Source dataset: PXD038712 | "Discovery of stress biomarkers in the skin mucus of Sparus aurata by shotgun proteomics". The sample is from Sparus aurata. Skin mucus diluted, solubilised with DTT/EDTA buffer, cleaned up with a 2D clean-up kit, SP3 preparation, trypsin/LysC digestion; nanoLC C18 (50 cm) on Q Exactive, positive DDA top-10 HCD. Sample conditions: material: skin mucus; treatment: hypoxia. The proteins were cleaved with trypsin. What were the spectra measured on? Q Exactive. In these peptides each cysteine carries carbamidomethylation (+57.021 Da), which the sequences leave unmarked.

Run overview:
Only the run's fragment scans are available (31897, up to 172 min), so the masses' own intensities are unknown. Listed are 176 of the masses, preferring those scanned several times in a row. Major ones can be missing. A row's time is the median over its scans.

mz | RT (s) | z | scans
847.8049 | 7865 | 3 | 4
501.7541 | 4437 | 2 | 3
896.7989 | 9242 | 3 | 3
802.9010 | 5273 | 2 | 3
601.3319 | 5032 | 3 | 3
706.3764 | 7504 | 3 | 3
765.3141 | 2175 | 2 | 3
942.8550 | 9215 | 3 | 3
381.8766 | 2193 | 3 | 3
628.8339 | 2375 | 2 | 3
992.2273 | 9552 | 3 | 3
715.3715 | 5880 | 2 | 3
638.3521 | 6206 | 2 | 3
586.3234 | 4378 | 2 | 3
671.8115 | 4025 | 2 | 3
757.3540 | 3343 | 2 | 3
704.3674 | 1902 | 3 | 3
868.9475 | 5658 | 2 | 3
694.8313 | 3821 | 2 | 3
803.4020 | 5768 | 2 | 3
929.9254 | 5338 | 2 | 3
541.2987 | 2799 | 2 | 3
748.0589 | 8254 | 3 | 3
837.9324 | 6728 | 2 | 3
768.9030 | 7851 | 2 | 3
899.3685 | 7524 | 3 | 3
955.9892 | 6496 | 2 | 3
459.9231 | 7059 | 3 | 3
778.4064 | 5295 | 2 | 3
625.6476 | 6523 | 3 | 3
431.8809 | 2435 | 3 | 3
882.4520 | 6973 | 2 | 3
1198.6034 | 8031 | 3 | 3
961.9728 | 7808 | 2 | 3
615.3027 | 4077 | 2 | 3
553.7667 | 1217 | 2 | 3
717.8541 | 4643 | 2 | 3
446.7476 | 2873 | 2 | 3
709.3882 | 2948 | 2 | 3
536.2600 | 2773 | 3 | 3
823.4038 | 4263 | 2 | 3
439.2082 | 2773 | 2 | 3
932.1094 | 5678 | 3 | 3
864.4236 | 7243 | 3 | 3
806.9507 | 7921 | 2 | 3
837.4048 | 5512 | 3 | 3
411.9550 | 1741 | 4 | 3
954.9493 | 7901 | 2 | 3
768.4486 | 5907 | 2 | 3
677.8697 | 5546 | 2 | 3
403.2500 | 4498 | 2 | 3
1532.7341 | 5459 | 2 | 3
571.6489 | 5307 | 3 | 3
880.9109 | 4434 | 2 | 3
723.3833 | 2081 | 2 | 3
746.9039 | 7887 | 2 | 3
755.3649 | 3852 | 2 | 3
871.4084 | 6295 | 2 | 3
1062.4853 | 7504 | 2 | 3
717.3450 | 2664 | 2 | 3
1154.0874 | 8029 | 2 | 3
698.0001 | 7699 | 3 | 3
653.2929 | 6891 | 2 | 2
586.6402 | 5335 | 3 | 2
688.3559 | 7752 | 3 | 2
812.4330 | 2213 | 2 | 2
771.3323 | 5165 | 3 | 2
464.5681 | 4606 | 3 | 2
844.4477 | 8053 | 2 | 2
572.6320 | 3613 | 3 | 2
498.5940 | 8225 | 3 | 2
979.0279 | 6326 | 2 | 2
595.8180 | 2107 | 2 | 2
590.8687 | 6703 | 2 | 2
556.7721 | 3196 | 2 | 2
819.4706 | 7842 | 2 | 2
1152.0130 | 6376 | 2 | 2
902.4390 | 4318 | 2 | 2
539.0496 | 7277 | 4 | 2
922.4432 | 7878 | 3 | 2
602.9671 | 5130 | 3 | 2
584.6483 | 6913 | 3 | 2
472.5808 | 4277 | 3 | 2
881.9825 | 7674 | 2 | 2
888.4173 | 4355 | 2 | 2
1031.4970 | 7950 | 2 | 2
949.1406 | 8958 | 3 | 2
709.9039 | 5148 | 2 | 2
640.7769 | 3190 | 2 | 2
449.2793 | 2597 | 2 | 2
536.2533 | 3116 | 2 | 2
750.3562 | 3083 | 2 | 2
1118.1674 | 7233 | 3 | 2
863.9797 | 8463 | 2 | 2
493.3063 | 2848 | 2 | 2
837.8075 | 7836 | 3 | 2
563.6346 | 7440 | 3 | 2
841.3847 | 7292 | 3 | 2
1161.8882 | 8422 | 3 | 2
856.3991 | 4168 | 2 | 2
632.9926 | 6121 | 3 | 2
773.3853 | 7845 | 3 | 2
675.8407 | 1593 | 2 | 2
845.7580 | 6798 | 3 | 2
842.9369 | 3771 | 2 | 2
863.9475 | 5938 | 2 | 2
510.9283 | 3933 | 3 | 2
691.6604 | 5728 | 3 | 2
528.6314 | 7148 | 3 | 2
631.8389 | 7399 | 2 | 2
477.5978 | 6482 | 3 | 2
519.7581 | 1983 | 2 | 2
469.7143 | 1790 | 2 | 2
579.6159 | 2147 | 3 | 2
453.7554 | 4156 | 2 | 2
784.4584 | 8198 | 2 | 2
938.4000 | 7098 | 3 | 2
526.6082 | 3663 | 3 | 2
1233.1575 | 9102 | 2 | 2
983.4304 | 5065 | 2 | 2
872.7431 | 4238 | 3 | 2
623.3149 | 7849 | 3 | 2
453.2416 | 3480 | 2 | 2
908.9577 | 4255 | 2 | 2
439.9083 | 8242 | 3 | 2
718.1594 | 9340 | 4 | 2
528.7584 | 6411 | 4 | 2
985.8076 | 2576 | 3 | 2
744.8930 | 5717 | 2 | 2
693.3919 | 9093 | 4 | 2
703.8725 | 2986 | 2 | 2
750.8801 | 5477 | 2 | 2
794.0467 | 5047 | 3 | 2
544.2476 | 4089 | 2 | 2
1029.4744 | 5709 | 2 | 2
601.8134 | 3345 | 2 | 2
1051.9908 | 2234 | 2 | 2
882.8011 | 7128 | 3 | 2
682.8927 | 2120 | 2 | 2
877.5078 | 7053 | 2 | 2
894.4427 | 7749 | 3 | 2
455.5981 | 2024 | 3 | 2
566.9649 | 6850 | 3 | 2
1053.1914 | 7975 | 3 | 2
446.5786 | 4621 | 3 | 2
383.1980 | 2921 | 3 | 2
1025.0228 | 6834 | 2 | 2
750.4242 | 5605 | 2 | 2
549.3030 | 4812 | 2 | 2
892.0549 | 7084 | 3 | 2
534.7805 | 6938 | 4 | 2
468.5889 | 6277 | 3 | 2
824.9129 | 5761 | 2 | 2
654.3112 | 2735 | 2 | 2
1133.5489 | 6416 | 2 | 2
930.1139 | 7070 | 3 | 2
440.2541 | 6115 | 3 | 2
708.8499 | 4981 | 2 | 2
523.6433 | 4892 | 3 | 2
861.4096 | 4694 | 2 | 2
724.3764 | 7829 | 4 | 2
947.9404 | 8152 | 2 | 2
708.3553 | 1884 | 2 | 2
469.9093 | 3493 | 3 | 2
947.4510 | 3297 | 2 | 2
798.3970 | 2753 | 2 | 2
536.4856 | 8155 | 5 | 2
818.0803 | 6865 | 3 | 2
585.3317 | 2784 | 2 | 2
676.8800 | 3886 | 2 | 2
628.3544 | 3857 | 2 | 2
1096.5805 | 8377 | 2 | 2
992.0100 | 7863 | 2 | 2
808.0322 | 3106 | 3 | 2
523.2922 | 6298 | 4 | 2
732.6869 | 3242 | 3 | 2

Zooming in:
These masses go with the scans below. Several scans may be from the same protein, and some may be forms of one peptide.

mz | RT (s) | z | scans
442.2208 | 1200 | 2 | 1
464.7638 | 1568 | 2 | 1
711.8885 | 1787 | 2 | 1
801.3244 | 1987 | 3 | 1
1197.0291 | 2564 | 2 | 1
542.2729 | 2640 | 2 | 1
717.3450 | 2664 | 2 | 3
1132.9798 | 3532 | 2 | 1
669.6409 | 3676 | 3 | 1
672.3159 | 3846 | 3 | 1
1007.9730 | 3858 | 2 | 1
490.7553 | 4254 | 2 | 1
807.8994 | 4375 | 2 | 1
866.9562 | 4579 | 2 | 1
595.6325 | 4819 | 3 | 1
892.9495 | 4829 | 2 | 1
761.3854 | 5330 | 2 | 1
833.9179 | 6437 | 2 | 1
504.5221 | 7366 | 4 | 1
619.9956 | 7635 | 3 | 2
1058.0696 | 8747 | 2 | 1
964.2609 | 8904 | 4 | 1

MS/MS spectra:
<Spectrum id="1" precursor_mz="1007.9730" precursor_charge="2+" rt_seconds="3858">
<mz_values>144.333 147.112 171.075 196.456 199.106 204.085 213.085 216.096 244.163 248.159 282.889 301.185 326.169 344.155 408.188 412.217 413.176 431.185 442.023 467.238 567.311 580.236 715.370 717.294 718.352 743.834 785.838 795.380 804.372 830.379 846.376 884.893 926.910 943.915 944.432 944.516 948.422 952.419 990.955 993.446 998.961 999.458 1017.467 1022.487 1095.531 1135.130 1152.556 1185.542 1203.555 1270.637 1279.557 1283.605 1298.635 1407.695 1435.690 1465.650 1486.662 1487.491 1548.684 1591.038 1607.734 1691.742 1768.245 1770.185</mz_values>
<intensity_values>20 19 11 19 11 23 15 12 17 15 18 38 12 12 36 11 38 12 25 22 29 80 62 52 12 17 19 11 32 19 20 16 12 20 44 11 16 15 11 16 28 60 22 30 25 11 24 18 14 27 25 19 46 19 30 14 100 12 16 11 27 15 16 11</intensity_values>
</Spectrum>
Fragment matches: 147.112: y1, 248.159: y2, 408.188: y3, 580.236: y5, 717.294: y6, 830.379: y7, 993.446: y8, 1548.684: y13, 467.238: b3, 1022.487: b8, 1185.542: b9, 1298.635: b10, 1435.690: b11, 718.352: b11 2+, 1607.734: b13, 804.372: b13 2+, 1270.637: a10, 1407.695: a11, 998.961: precursor-H2O 2+, 999.458: precursor-NH3 2+
Putative IDs: {"YFRPTEVEYLHGDCTK": "99%"}

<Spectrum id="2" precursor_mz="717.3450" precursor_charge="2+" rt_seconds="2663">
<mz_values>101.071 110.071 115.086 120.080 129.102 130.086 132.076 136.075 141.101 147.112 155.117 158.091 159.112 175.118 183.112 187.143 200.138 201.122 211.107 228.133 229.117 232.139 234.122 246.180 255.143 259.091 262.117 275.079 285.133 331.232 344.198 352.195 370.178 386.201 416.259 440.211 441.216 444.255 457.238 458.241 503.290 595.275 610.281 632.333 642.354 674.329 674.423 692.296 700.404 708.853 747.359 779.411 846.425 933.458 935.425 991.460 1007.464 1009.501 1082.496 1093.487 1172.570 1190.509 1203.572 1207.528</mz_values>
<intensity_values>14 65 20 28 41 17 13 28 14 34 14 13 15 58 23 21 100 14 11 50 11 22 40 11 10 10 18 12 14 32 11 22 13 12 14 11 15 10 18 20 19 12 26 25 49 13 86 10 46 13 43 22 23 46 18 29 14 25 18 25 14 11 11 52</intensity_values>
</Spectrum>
Fragment matches: 175.118: y1, 416.259: y3, 642.354: y5, 779.411: y6, 1009.501: y8, 1172.570: y9, 262.117: b2, 158.091: y1-NH3, 234.122: a2, 101.071: immonium Q, 110.071: immonium H, 120.080: immonium F, 136.075: immonium Y
Putative IDs: {"NFYTEHPEIQR": "99%"}

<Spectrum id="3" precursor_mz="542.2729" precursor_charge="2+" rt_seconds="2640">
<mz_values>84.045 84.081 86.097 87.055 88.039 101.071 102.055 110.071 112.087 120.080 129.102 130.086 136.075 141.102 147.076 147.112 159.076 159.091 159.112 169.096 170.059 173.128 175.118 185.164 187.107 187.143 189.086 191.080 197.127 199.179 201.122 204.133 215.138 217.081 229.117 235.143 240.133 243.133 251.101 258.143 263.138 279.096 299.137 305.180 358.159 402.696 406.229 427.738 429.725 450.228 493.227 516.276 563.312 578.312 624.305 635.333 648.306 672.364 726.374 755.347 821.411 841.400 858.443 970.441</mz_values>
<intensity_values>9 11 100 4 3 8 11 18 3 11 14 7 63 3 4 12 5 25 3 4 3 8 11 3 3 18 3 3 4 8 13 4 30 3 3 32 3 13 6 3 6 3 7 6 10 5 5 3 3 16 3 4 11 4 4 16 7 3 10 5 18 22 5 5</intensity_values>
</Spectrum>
Fragment matches: 175.118: y1, 450.228: y4, 563.312: y5, 726.374: y6, 841.400: y7, 970.441: y8, 243.133: b2, 358.159: b3, 215.138: a2, 173.128: internal IS-CO, 189.086: internal ST, 201.122: internal IS, 251.101: internal DY-CO, 279.096: internal DY, 84.045: immonium E-H2O, 86.097: immonium L/I, 88.039: immonium D, 102.055: immonium E, 112.087: immonium R-NH3, 136.075: immonium Y
Putative IDs: {"LEDYISTSR": "90%"}
Likely co-fragmented peptide: VYWGTATTGK [z=2] - 147.112: y1, 204.133: y2, 263.138: b2, 305.180: y3, 406.229: y4, 578.312: y6, 635.333: y7, 821.411: y8

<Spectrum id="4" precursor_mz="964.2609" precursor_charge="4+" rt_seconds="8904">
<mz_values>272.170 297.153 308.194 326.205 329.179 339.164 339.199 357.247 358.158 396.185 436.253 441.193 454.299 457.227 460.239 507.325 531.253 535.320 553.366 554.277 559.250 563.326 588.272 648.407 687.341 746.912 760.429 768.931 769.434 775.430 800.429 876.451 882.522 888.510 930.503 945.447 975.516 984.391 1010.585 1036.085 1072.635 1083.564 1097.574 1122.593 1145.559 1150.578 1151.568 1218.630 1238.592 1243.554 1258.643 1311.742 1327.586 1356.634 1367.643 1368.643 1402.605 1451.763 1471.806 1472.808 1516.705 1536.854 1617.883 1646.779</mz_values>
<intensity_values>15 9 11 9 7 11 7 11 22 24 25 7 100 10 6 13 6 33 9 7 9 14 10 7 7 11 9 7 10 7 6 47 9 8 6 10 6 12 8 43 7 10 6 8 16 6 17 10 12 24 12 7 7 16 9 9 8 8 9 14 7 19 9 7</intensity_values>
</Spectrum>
Fragment matches: 357.247: y3, 454.299: y4, 553.366: y5, 882.522: y8, 1010.585: y9, 1311.742: y12, 1536.854: y14, 768.931: y14 2+, 1036.085: y19 2+, 984.391: b9, 308.194: internal LPP, 339.199: internal PLQ, 436.253: internal PPLQ, 535.320: internal PPLQV, 588.272: internal PFGTGQ, 769.434: y14 2+ 13C
Putative IDs: {"ISSSFDTMDPFGTGQVLPPLQVPQSTLQDTIVPPLK": "90%"}

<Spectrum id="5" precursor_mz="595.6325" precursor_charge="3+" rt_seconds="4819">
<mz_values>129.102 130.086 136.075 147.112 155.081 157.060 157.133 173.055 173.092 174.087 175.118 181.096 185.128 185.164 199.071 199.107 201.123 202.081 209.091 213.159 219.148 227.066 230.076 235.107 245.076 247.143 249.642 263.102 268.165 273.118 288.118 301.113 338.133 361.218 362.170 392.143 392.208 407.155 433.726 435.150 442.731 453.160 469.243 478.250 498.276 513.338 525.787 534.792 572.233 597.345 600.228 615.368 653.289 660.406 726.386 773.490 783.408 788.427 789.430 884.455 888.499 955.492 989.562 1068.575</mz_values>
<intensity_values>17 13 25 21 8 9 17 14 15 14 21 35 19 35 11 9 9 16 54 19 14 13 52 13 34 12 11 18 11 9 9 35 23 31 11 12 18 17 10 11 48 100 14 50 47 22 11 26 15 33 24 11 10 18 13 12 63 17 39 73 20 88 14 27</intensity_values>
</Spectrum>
Fragment matches: 175.118: y1, 361.218: y3, 498.276: y4, 249.642: y4 2+, 597.345: y5, 726.386: y6, 783.408: y7, 392.208: y7 2+, 884.455: y8, 442.731: y8 2+, 955.492: y9, 478.250: y9 2+, 1068.575: y10, 534.792: y10 2+, 433.726: y8-H2O 2+, 469.243: y9-H2O 2+, 525.787: y10-H2O 2+, 209.091: b2-H2O, 338.133: b3-H2O, 453.160: b4-H2O, 600.228: b5-H2O, 199.107: a2, 155.081: internal AT-H2O, 157.133: internal IA-CO, 173.092: internal AT, 185.128: internal IA, 185.164: internal VI-CO, 213.159: internal VI, 219.148: internal FV-CO, 227.066: internal ED-H2O, 235.107: internal DF-CO, 245.076: internal ED, 247.143: internal FV, 263.102: internal DF, 288.118: internal TGE, 362.170: internal DFV, 392.143: internal EDF
Putative IDs: {"EPEDFVIATGEVHSVR": "99%"}

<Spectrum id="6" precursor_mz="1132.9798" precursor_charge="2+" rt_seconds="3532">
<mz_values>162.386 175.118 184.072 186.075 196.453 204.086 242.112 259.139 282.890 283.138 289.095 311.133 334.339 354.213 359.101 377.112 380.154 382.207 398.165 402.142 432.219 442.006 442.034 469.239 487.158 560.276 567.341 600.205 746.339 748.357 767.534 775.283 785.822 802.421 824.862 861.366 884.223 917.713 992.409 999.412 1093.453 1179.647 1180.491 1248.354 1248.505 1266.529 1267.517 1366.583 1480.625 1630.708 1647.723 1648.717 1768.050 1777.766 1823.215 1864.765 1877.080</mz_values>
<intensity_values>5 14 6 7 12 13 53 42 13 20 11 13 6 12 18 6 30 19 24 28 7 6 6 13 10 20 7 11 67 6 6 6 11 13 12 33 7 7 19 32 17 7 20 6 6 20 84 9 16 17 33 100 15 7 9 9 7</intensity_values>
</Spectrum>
Fragment matches: 175.118: y1, 432.219: y3, 560.276: y4, 746.339: y6, 1266.529: y11, 1647.723: y15, 242.112: b2, 402.142: b3, 999.412: b9, 1630.708: y15-NH3, 600.205: b5-H2O, 283.138: internal PAN, 359.101: internal CSE-H2O, 377.112: internal CSE, 382.207: internal PANV, 469.239: internal PANVS
Putative IDs: {"[Acetyl]-AQCSEPANVSSTMNGEQQER": "90%"}

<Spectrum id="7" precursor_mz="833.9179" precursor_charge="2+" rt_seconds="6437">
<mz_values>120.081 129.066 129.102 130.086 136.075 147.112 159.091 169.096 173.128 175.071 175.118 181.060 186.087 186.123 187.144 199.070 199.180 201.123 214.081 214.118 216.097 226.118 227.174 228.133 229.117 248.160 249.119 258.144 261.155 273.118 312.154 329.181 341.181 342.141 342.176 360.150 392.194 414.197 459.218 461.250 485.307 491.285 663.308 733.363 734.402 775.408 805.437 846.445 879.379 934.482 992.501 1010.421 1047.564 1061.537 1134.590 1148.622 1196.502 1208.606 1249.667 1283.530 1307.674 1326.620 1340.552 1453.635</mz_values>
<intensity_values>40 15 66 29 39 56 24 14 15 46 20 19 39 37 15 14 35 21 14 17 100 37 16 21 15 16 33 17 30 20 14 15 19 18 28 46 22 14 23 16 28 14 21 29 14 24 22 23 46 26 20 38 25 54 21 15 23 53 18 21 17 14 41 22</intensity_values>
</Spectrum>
Fragment matches: 147.112: y1, 261.155: y2, 392.194: y3, 733.363: y6, 846.445: y7, 1061.537: y9, 1208.606: y10, 1307.674: y11, 175.071: b2, 360.150: b4, 459.218: b5, 129.102: y1-H2O, 130.086: y1-NH3, 214.081: b3-H2O, 342.141: b4-H2O, 273.118: internal SGQ, 342.176: internal INN, 120.081: immonium F
Putative IDs: {"SSGQVFSQINNLMNK": "99%"}
Likely co-fragmented peptide: SQLGSWMSESDWQK [z=2] - 216.097: b2, 329.181: b3, 461.250: y3, 663.308: y5, 879.379: y7, 1010.421: y8, 1196.502: y9, 1283.530: y10, 1340.552: y11, 1453.635: y12

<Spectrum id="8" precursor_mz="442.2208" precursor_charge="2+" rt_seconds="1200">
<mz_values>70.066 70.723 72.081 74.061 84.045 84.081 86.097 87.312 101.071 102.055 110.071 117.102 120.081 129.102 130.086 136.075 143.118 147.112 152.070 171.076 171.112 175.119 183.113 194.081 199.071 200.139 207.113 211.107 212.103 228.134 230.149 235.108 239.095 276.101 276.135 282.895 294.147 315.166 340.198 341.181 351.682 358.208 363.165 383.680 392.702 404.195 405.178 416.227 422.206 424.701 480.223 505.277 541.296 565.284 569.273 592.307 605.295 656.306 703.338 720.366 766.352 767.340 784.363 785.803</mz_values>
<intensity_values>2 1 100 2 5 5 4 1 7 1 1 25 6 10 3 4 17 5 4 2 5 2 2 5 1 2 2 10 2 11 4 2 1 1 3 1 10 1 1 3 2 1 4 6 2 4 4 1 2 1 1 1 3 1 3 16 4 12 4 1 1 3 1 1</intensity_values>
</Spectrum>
Fragment matches: 147.112: y1, 294.147: y2, 422.206: y3, 569.273: y4, 656.306: y5, 784.363: y6, 228.134: b2, 315.166: b3, 129.102: y1-H2O, 130.086: y1-NH3, 230.149: y2-CH4SO, 276.135: y2-H2O, 358.208: y3-CH4SO, 404.195: y3-H2O, 405.178: y3-NH3, 505.277: y4-CH4SO, 592.307: y5-CH4SO, 720.366: y6-CH4SO, 766.352: y6-H2O, 767.340: y6-NH3, 383.680: y6-H2O 2+, 211.107: b2-NH3, 200.139: a2, 207.113: internal SF-CO, 235.108: internal SF, 276.101: internal QM[Oxidation], 363.165: internal QSF, 72.081: immonium V, 84.045: immonium Q-NH3, 84.081: immonium K-NH3, 101.071: immonium Q, 120.081: immonium F
Putative IDs: {"VQSFQM[Oxidation]K": "99%"}

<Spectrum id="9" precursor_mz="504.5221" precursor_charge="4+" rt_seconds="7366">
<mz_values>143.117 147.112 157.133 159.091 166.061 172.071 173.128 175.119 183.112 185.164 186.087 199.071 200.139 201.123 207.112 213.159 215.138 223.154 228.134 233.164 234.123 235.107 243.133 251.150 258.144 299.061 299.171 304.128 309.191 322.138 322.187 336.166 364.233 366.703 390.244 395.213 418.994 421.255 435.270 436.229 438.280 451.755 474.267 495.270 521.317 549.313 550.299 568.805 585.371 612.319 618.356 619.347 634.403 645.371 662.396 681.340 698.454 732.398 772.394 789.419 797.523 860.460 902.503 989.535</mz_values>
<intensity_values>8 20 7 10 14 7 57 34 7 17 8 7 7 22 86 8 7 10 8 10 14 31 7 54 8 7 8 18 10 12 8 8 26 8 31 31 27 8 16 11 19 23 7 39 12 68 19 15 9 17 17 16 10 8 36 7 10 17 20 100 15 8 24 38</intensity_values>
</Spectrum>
Fragment matches: 175.119: y1, 390.244: y3, 618.356: y5, 732.398: y6, 366.703: y6 2+, 789.419: y7, 395.213: y7 2+, 902.503: y8, 451.755: y8 2+, 989.535: y9, 495.270: y9 2+, 568.805: y10 2+, 612.319: y11 2+, 251.150: b2, 364.233: b3, 421.255: b4, 549.313: b5, 662.396: b6, 772.394: y7-NH3, 645.371: b6-NH3, 860.460: b8-H2O, 223.154: a2, 521.317: a5, 634.403: a6, 172.071: internal GN, 173.128: internal SL-CO, 183.112: internal SL-H2O, 186.087: internal GQ, 200.139: internal NL-CO, 201.123: internal SL, 207.112: internal SF-CO, 215.138: internal LE-CO, 228.134: internal NL, 235.107: internal SF, 243.133: internal LE, 258.144: internal SLG, 299.171: internal LGQ, 304.128: internal SFS-H2O, 322.138: internal SFS, 436.229: internal HLGQ
Putative IDs: {"IHLGQLESFSLGNLDSKR picked at isotope +1": "99%"}

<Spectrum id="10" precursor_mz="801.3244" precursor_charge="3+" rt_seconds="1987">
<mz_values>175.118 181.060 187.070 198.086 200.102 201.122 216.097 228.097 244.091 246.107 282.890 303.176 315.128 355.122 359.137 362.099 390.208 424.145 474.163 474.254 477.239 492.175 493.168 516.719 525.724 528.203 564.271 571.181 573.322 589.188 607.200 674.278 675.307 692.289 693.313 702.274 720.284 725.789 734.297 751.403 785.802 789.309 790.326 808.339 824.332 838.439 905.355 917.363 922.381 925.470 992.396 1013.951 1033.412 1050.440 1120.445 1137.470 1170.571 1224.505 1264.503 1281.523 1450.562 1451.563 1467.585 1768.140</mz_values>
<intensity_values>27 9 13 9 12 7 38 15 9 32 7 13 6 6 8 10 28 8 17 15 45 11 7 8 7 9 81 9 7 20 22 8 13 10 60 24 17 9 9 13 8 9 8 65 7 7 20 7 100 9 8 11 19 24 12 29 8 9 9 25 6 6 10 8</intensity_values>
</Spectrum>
Fragment matches: 175.118: y1, 303.176: y2, 390.208: y3, 477.239: y4, 564.271: y5, 693.313: y6, 808.339: y7, 922.381: y8, 1050.440: y9, 525.724: y9 2+, 1137.470: y10, 1224.505: y11, 1281.523: y12, 1467.585: y14, 734.297: y14 2+, 246.107: b3, 492.175: b5, 607.200: b6, 720.284: b7, 992.396: b10, 675.307: y6-H2O, 790.326: y7-H2O, 905.355: y8-NH3, 1033.412: y9-NH3, 516.719: y9-H2O 2+, 1120.445: y10-NH3, 1264.503: y12-NH3, 1450.562: y14-NH3, 725.789: y14-NH3 2+, 228.097: b3-H2O, 359.137: b4-H2O, 474.163: b5-H2O, 589.188: b6-H2O, 702.274: b7-H2O, 789.309: b8-H2O, 917.363: b9-H2O, 692.289: a7, 187.070: internal GE, 198.086: internal SQ-H2O, 201.122: internal IS, 216.097: internal SQ, 244.091: internal GEG, 315.128: internal QGE, 362.099: internal MDD, 1451.563: y14-NH3 13C
Putative IDs: {"SGTMDDISQGEGSSQNDESSSQR": "99%"}

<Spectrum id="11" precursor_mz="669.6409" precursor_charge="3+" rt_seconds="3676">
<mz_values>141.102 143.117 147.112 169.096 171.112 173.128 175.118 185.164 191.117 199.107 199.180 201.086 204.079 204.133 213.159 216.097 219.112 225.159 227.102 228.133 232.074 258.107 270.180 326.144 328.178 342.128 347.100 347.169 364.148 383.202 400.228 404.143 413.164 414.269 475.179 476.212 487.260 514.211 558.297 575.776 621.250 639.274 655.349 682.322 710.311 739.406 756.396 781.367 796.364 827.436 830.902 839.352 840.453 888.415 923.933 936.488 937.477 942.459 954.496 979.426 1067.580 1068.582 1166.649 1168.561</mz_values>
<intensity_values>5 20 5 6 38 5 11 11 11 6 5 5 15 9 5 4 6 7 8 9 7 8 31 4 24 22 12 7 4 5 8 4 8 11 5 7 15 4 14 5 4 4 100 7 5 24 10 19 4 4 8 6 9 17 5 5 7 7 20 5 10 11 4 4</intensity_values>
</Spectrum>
Fragment matches: 175.118: y1, 400.228: y3, 487.260: y4, 558.297: y5, 655.349: y6, 328.178: y6 2+, 756.396: y7, 827.436: y8, 942.459: y9, 1168.561: y11, 219.112: b2, 347.169: b3, 476.212: b4, 639.274: b5, 710.311: b6, 839.352: b7, 383.202: y3-NH3, 575.776: y11-H2O 2+, 191.117: a2, 342.128: internal PED, 364.148: internal EYA, 413.164: internal PEDA, 514.211: internal PEDAT
Putative IDs: {"AFQEYAEPEDATPASPQR": "99%"}

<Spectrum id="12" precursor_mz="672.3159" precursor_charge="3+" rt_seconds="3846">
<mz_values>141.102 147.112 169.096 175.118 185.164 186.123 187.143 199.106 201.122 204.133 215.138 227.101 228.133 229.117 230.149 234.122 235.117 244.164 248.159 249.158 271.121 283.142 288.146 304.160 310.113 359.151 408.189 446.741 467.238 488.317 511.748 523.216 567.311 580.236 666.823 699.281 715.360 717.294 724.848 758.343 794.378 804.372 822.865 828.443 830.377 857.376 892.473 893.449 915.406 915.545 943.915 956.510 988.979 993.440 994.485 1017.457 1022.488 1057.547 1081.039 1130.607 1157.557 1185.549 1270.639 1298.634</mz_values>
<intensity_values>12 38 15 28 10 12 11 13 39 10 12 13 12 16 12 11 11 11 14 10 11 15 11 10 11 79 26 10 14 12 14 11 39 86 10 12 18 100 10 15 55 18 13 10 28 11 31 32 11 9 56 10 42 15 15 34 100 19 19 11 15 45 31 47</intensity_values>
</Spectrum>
The same neutral mass as scan 1, at another charge and at about the same time. Shared peaks include scan 1's b13 2+, y1, y2, y3, y5, y6, y7 and y8.
Fragment matches: 147.112: y1, 248.159: y2, 408.189: y3, 523.216: y4, 580.236: y5, 717.294: y6, 359.151: y6 2+, 830.377: y7, 993.440: y8, 467.238: b3, 234.122: b3 2+, 794.378: b6, 893.449: b7, 1022.488: b8, 511.748: b8 2+, 1185.549: b9, 1298.634: b10, 804.372: b13 2+, 230.149: y2-H2O, 699.281: y6-H2O, 283.142: a2, 1157.557: a9, 1270.639: a10, 199.106: internal PT, 201.122: internal EV-CO, 229.117: internal EV, 310.113: internal HGD
Putative IDs: {"YFRPTEVEYLHGDCTK": "99%"}

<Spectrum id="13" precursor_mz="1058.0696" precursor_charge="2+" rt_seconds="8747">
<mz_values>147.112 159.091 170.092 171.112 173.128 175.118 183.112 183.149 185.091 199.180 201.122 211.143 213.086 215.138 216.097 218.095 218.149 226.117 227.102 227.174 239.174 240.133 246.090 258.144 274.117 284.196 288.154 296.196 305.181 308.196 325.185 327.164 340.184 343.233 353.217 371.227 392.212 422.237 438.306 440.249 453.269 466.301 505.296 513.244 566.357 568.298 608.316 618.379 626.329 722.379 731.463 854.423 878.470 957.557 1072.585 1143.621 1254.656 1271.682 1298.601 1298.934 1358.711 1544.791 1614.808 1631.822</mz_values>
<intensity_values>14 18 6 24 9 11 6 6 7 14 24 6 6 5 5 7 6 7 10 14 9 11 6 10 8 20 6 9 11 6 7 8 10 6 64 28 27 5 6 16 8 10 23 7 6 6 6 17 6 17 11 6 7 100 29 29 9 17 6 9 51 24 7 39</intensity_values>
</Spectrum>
Fragment matches: 147.112: y1, 218.149: y2, 305.181: y3, 392.212: y4, 505.296: y5, 618.379: y6, 731.463: y7, 957.557: y9, 1072.585: y10, 1143.621: y11, 1271.682: y12, 1358.711: y13, 1544.791: y14, 1631.822: y15, 171.112: b2, 284.196: b3, 371.227: b4, 201.122: y2-NH3, 288.154: y3-NH3, 1254.656: y12-NH3, 1614.808: y15-NH3, 353.217: b4-H2O, 466.301: b5-H2O, 343.233: a4, 185.091: internal DP-CO, 199.180: internal IL-CO, 213.086: internal DP, 216.097: internal SQ, 227.102: internal PE, 227.174: internal IL, 274.117: internal SW, 340.184: internal PEL, 453.269: internal PELL, 566.357: internal PELLL, 159.091: immonium W
Putative IDs: {"GILSISWSQADPELLLSSAK": "99%"}

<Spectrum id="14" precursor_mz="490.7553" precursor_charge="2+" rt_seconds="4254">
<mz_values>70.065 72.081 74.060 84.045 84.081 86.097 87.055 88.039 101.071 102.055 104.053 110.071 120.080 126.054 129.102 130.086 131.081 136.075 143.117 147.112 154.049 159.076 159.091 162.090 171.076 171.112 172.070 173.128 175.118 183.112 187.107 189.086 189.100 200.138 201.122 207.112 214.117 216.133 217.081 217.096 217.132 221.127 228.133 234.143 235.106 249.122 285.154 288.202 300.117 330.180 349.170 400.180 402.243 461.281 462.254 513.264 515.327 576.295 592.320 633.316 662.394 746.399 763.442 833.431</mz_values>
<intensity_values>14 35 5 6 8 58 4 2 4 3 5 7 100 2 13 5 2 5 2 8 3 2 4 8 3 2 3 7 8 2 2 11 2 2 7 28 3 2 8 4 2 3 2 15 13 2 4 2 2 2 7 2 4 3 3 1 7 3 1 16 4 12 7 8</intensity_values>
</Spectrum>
Fragment matches: 147.112: y1, 234.143: y2, 349.170: y3, 462.254: y4, 576.295: y5, 633.316: y6, 746.399: y7, 833.431: y8, 235.106: b2, 129.102: y1-H2O, 130.086: y1-NH3, 216.133: y2-H2O, 217.096: b2-H2O, 330.180: b3-H2O, 207.112: a2, 143.117: internal LG-CO, 171.112: internal LG, 172.070: internal GN, 173.128: internal SL-CO, 183.112: internal SL-H2O, 200.138: internal NL-CO, 201.122: internal SL, 228.133: internal NL, 285.154: internal LGN, 400.180: internal GNLD, 84.081: immonium K-NH3, 86.097: immonium L/I, 87.055: immonium N, 88.039: immonium D, 120.080: immonium F
Putative IDs: {"FSLGNLDSK": "99%"}

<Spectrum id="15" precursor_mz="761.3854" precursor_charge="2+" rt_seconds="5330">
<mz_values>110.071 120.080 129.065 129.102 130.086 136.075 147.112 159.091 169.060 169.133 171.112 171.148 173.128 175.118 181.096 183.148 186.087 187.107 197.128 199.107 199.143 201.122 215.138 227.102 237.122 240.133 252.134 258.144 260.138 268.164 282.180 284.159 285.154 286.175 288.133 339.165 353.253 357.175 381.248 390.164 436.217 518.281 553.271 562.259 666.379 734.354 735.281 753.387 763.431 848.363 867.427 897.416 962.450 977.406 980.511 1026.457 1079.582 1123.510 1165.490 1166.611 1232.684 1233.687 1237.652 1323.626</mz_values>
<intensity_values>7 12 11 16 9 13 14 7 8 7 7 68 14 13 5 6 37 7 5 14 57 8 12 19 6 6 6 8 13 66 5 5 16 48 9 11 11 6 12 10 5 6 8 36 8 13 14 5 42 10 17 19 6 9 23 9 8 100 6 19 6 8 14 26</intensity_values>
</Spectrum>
Fragment matches: 147.112: y1, 518.281: y4, 734.354: y6, 897.416: y7, 1026.457: y8, 1123.510: y9, 562.259: y9 2+, 1323.626: y11, 199.143: b2, 286.175: b3, 129.102: y1-H2O, 130.086: y1-NH3, 258.144: y2-H2O, 268.164: b3-H2O, 381.248: b4-H2O, 171.148: a2, 173.128: internal SL-CO, 187.107: internal VS, 199.107: internal PE-CO, 201.122: internal SL, 227.102: internal PE, 390.164: internal PEY, 735.281: internal PEYSEE, 136.075: immonium Y
Putative IDs: {"VVSLPEYSEELEK": "99%"}

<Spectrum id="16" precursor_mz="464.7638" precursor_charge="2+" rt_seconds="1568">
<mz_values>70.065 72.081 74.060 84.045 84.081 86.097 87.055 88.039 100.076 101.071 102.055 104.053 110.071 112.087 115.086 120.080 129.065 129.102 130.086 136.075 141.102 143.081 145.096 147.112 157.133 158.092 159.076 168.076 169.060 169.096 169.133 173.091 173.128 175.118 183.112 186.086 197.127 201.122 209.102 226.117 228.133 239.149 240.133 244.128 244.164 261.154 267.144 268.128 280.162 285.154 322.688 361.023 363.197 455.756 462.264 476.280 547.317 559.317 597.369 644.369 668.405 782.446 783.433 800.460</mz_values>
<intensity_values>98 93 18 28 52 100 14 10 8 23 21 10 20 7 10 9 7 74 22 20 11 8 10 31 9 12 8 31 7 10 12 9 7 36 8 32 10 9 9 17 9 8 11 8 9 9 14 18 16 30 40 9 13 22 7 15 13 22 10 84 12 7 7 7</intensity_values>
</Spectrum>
Fragment matches: 175.118: y1, 476.280: y4, 547.317: y5, 644.369: y6, 322.688: y6 2+, 800.460: y8, 186.086: b2, 285.154: b3, 782.446: y8-H2O, 783.433: y8-NH3, 168.076: b2-H2O, 169.060: b2-NH3, 267.144: b3-H2O, 268.128: b3-NH3, 101.071: a1, 158.092: a2, 455.756: precursor-H2O 2+, 141.102: internal PA-CO, 159.076: internal AS, 169.096: internal PA, 169.133: internal VP-CO, 197.127: internal VP, 70.065: immonium P, 72.081: immonium V, 74.060: immonium T, 84.045: immonium Q-NH3, 86.097: immonium L/I, 112.087: immonium R-NH3
Putative IDs: {"QGVPASTLR": "99%"}

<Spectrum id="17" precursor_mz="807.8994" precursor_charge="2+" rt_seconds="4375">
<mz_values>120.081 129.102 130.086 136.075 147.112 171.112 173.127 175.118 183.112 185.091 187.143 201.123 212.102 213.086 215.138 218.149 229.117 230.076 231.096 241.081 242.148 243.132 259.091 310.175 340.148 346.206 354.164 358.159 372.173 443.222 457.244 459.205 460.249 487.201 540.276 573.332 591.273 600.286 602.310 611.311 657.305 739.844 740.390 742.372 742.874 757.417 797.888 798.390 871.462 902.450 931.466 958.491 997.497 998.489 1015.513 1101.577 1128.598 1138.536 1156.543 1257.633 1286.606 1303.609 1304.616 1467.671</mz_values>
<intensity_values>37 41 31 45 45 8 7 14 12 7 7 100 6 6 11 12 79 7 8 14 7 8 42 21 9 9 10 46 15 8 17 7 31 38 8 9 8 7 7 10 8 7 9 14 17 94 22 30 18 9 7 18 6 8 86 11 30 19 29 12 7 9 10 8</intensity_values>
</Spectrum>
Fragment matches: 147.112: y1, 218.149: y2, 346.206: y3, 460.249: y4, 573.332: y5, 757.417: y7, 871.462: y8, 958.491: y9, 1015.513: y10, 1128.598: y11, 1257.633: y12, 229.117: b2, 358.159: b3, 487.201: b4, 600.286: b5, 657.305: b6, 129.102: y1-H2O, 130.086: y1-NH3, 443.222: y4-NH3, 740.390: y7-NH3, 997.497: y10-H2O, 998.489: y10-NH3, 340.148: b3-H2O, 201.123: a2, 459.205: a4, 171.112: internal LG, 185.091: internal PS, 212.102: internal NP, 215.138: internal LE-CO, 231.096: internal EE-CO, 241.081: internal EE-H2O, 243.132: internal LE, 259.091: internal EE, 354.164: internal LEE-H2O, 372.173: internal LEE, 540.276: internal PSLNQ, 611.311: internal PSLNQA
Putative IDs: {"DLEELGSNPSLNQAK": "99%"}

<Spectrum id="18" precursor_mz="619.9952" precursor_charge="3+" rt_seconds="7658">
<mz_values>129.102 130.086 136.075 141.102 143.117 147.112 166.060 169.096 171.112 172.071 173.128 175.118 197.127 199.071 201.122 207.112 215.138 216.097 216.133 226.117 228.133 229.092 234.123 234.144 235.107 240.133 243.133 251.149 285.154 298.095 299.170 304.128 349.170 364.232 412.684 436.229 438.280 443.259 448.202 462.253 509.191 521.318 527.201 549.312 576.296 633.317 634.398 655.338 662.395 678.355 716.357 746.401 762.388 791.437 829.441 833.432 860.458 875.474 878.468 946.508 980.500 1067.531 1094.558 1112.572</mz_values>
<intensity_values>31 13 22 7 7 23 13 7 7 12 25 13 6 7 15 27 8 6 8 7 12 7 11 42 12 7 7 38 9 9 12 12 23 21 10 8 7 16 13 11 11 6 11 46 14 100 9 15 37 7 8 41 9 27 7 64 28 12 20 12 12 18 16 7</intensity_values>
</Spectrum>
Compared with scan 14, the neutral mass is about 877.47 Da heavier. The peaks in common include that scan's y1, y2, y3, y4, y5, y6, y7 and y8. Shifted by that mass: that scan's b2 to 1112.572 (b10 here).
Fragment matches: 147.112: y1, 234.144: y2, 349.170: y3, 462.253: y4, 576.296: y5, 633.317: y6, 746.401: y7, 833.432: y8, 980.500: y9, 1067.531: y10, 655.338: y12 2+, 251.149: b2, 364.232: b3, 549.312: b5, 662.395: b6, 791.437: b7, 878.468: b8, 1112.572: b10, 129.102: y1-H2O, 130.086: y1-NH3, 216.133: y2-H2O, 860.458: b8-H2O, 1094.558: b10-H2O, 521.318: a5, 634.398: a6, 143.117: internal LG-CO, 171.112: internal LG, 172.071: internal GN, 173.128: internal SL-CO, 201.122: internal SL, 207.112: internal SF-CO, 215.138: internal LE-CO, 228.133: internal NL, 235.107: internal SF, 243.133: internal LE, 285.154: internal LGN, 299.170: internal LGQ, 436.229: internal HLGQ
Putative IDs: {"IHLGQLESFSLGNLDSK": "99%"}

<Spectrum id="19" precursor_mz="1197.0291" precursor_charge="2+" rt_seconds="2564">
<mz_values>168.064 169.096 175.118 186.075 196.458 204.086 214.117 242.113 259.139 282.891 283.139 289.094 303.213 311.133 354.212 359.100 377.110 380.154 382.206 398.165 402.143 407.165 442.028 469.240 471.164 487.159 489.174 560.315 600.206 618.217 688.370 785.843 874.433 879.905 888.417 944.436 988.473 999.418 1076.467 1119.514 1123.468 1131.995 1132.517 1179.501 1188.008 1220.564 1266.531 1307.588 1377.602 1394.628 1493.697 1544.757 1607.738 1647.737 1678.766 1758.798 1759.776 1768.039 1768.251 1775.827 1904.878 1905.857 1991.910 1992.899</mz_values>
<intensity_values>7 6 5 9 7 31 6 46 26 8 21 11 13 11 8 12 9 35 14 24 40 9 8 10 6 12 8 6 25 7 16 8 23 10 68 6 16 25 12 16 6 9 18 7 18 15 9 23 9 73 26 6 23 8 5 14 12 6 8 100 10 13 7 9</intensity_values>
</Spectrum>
Relative to scan 6, this peptide measures about 128.10 Da heavier. The peaks in common include scan 6's b2, b3 and b9. Moved by the same mass: that scan's y1 to 303.213 (y2 here), y3 to 560.315 (y4 here), y4 to 688.370 (y5 here), y6 to 874.433 (y7 here), y11 to 1394.628 (y12 here).
Fragment matches: 303.213: y2, 560.315: y4, 688.370: y5, 874.433: y7, 988.473: y8, 1119.514: y9, 1220.564: y10, 1307.588: y11, 1394.628: y12, 1493.697: y13, 1607.738: y14, 1678.766: y15, 1775.827: y16, 888.417: y16 2+, 1904.878: y17, 1991.910: y18, 1076.467: y19 2+, 242.113: b2, 402.143: b3, 489.174: b4, 618.217: b5, 999.418: b9, 1377.602: y12-NH3, 1758.798: y16-NH3, 879.905: y16-NH3 2+, 1131.995: y20-NH3 2+, 471.164: b4-H2O, 600.206: b5-H2O, 214.117: a2, 1188.008: precursor-H2O 2+, 169.096: internal PA, 283.139: internal PAN, 289.094: internal QC, 359.100: internal CSE-H2O, 377.110: internal CSE, 382.206: internal PANV, 469.240: internal PANVS, 1992.899: y18 13C
Putative IDs: {"[Acetyl]-AQCSEPANVSSTMNGEQQERK": "99%"}

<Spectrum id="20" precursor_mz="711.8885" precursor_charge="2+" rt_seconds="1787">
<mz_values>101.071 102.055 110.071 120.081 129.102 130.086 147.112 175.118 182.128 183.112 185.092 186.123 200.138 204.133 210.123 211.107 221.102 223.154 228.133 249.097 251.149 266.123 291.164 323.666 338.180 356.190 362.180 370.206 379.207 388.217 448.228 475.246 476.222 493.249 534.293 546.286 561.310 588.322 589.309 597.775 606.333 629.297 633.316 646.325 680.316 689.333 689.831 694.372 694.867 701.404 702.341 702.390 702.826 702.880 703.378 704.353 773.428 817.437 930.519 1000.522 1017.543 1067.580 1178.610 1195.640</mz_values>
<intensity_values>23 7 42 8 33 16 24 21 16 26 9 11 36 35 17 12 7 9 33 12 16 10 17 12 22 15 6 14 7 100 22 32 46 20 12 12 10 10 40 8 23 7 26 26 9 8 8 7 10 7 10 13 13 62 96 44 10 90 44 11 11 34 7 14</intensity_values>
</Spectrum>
Fragment matches: 147.112: y1, 204.133: y2, 291.164: y3, 388.217: y4, 475.246: y5, 546.286: y6, 633.316: y7, 704.353: y8, 817.437: y9, 930.519: y10, 1067.580: y11, 534.293: y11 2+, 1195.640: y12, 228.133: b2, 356.190: b3, 493.249: b4, 606.333: b5, 129.102: y1-H2O, 130.086: y1-NH3, 186.123: y2-H2O, 370.206: y4-H2O, 1178.610: y12-NH3, 210.123: b2-H2O, 211.107: b2-NH3, 338.180: b3-H2O, 476.222: b4-NH3, 588.322: b5-H2O, 589.309: b5-NH3, 701.404: b6-H2O, 702.390: b6-NH3, 773.428: b7-NH3, 1017.543: b10-H2O, 101.071: a1, 200.138: a2, 702.880: precursor-H2O 2+, 703.378: precursor-NH3 2+, 185.092: internal SP, 223.154: internal HI-CO, 251.149: internal HI, 266.123: internal QH, 379.207: internal QHI, 110.071: immonium H
Putative IDs: {"QVQHILASASPSGK": "99%"}

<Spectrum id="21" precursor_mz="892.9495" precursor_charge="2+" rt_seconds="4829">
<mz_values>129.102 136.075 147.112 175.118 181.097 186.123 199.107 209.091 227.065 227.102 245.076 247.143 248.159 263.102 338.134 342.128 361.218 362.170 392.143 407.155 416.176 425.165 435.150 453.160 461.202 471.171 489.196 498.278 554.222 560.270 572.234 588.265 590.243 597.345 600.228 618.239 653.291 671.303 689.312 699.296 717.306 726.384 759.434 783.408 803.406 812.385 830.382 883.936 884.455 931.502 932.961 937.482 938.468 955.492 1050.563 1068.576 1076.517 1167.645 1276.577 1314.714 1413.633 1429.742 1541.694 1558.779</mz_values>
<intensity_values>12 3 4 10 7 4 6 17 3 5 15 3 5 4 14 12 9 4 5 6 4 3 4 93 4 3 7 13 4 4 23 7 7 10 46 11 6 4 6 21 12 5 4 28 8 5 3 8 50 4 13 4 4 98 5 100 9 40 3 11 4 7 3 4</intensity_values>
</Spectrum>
Same neutral mass as scan 5, in a different charge state and at about the same time. The peaks in common include scan 5's y3, y4, y5, y6, y7, y8, y9 and y10.
Fragment matches: 175.118: y1, 361.218: y3, 498.278: y4, 597.345: y5, 726.384: y6, 783.408: y7, 884.455: y8, 955.492: y9, 1068.576: y10, 1167.645: y11, 1314.714: y12, 1429.742: y13, 1558.779: y14, 227.102: b2, 471.171: b4, 618.239: b5, 717.306: b6, 830.382: b7, 937.482: y9-H2O, 938.468: y9-NH3, 1050.563: y10-H2O, 209.091: b2-H2O, 338.134: b3-H2O, 453.160: b4-H2O, 600.228: b5-H2O, 699.296: b6-H2O, 812.385: b7-H2O, 199.107: a2, 590.243: a5, 689.312: a6, 883.936: precursor-H2O 2+, 227.065: internal ED-H2O, 245.076: internal ED, 247.143: internal FV, 263.102: internal DF, 342.128: internal PED, 362.170: internal DFV, 392.143: internal EDF, 489.196: internal PEDF, 588.265: internal PEDFV
Putative IDs: {"EPEDFVIATGEVHSVR": "90%"}

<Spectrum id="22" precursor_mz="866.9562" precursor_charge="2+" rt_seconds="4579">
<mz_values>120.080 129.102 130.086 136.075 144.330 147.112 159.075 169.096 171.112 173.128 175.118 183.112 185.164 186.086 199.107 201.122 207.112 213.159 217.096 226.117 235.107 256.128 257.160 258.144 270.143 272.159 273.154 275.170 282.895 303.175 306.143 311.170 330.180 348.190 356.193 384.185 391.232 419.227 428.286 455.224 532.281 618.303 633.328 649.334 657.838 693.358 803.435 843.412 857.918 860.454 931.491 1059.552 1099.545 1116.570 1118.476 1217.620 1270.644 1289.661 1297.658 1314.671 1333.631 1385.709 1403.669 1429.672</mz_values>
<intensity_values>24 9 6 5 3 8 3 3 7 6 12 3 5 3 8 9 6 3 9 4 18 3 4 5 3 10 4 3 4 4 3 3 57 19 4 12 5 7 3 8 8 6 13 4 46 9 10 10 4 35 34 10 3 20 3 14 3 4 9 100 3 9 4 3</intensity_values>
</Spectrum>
Fragment matches: 175.118: y1, 303.175: y2, 532.281: y4, 633.328: y5, 803.435: y7, 860.454: y8, 931.491: y9, 1059.552: y10, 1116.570: y11, 1217.620: y12, 1314.671: y13, 657.838: y13 2+, 1385.709: y14, 693.358: y14 2+, 235.107: b2, 348.190: b3, 419.227: b4, 1099.545: y11-NH3, 217.096: b2-H2O, 330.180: b3-H2O, 207.112: a2, 391.232: a4, 159.075: internal TG, 169.096: internal AP, 171.112: internal GL, 173.128: internal SL-CO, 183.112: internal SL-H2O, 186.086: internal GQ, 199.107: internal PT, 201.122: internal SL, 256.128: internal PTG, 270.143: internal APT, 272.159: internal SLA, 384.185: internal PTGQ, 455.224: internal PTGQA, 120.080: immonium F
Putative IDs: {"FSLAPTGQAGGLTTQQR": "99%"}

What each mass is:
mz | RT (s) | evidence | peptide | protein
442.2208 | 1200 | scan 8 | VQSFQM[Oxidation]K | VPS35
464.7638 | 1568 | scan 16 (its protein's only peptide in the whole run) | QGVPASTLR | SUMO1 (rests on one peptide)
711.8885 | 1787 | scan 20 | QVQHILASASPSGK | SEC31B
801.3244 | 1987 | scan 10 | SGTMDDISQGEGSSQNDESSSQR | SMC1A
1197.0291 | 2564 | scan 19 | [Acetyl]-AQCSEPANVSSTMNGEQQERK | GMDS
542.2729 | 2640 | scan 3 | LEDYISTSR | SMC1A
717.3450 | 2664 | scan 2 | NFYTEHPEIQR | DDX17
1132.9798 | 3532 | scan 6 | [Acetyl]-AQCSEPANVSSTMNGEQQER | GMDS
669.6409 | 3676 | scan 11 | AFQEYAEPEDATPASPQR | DYNC1LI2
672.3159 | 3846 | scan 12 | YFRPTEVEYLHGDCTK | GMDS
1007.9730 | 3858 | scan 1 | YFRPTEVEYLHGDCTK | GMDS
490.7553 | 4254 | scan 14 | FSLGNLDSK | GMDS
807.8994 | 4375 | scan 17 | DLEELGSNPSLNQAK | BIRC6
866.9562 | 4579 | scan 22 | FSLAPTGQAGGLTTQQR | BIRC6
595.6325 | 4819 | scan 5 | EPEDFVIATGEVHSVR | GMDS
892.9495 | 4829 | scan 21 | EPEDFVIATGEVHSVR | GMDS
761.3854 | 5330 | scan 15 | VVSLPEYSEELEK | SMC1A
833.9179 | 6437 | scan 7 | SSGQVFSQINNLMNK | BIRC6
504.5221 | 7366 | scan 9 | IHLGQLESFSLGNLDSKR picked at isotope +1 | GMDS
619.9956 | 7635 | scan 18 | IHLGQLESFSLGNLDSK | GMDS
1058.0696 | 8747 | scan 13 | GILSISWSQADPELLLSSAK | SEC31B
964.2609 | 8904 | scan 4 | ISSSFDTMDPFGTGQVLPPLQVPQSTLQDTIVPPLK | SEC31B

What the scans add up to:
- Scans 1, 5, 6, 9, 12, 14, 18, 19 and 21: 7 peptides of GDP-mannose 4,6 dehydratase (GMDS, A0A671VVN5). These scans cover residues 2-22, 228-245, 265-280 and 321-336 of its 370 residues.
- Scans 3, 10 and 15: 3 peptides of Structural maintenance of chromosomes protein (SMC1A, A0A671XB76). These scans cover residues 111-123, 438-446 and 944-966 of its 1231 residues.
- Scans 4, 13 and 20: 3 peptides of Protein transport protein Sec31A (SEC31B, A0A671XY19). These scans cover residues 180-193, 263-282 and 350-385 of its 1206 residues.
- Scans 7, 17 and 22: 3 peptides of Dual E2 ubiquitin-conjugating enzyme/E3 ubiquitin-protein ligase BIRC6 (BIRC6, A0A671VE82). These scans cover residues 500-514, 642-656 and 3834-3850 of its 4967 residues.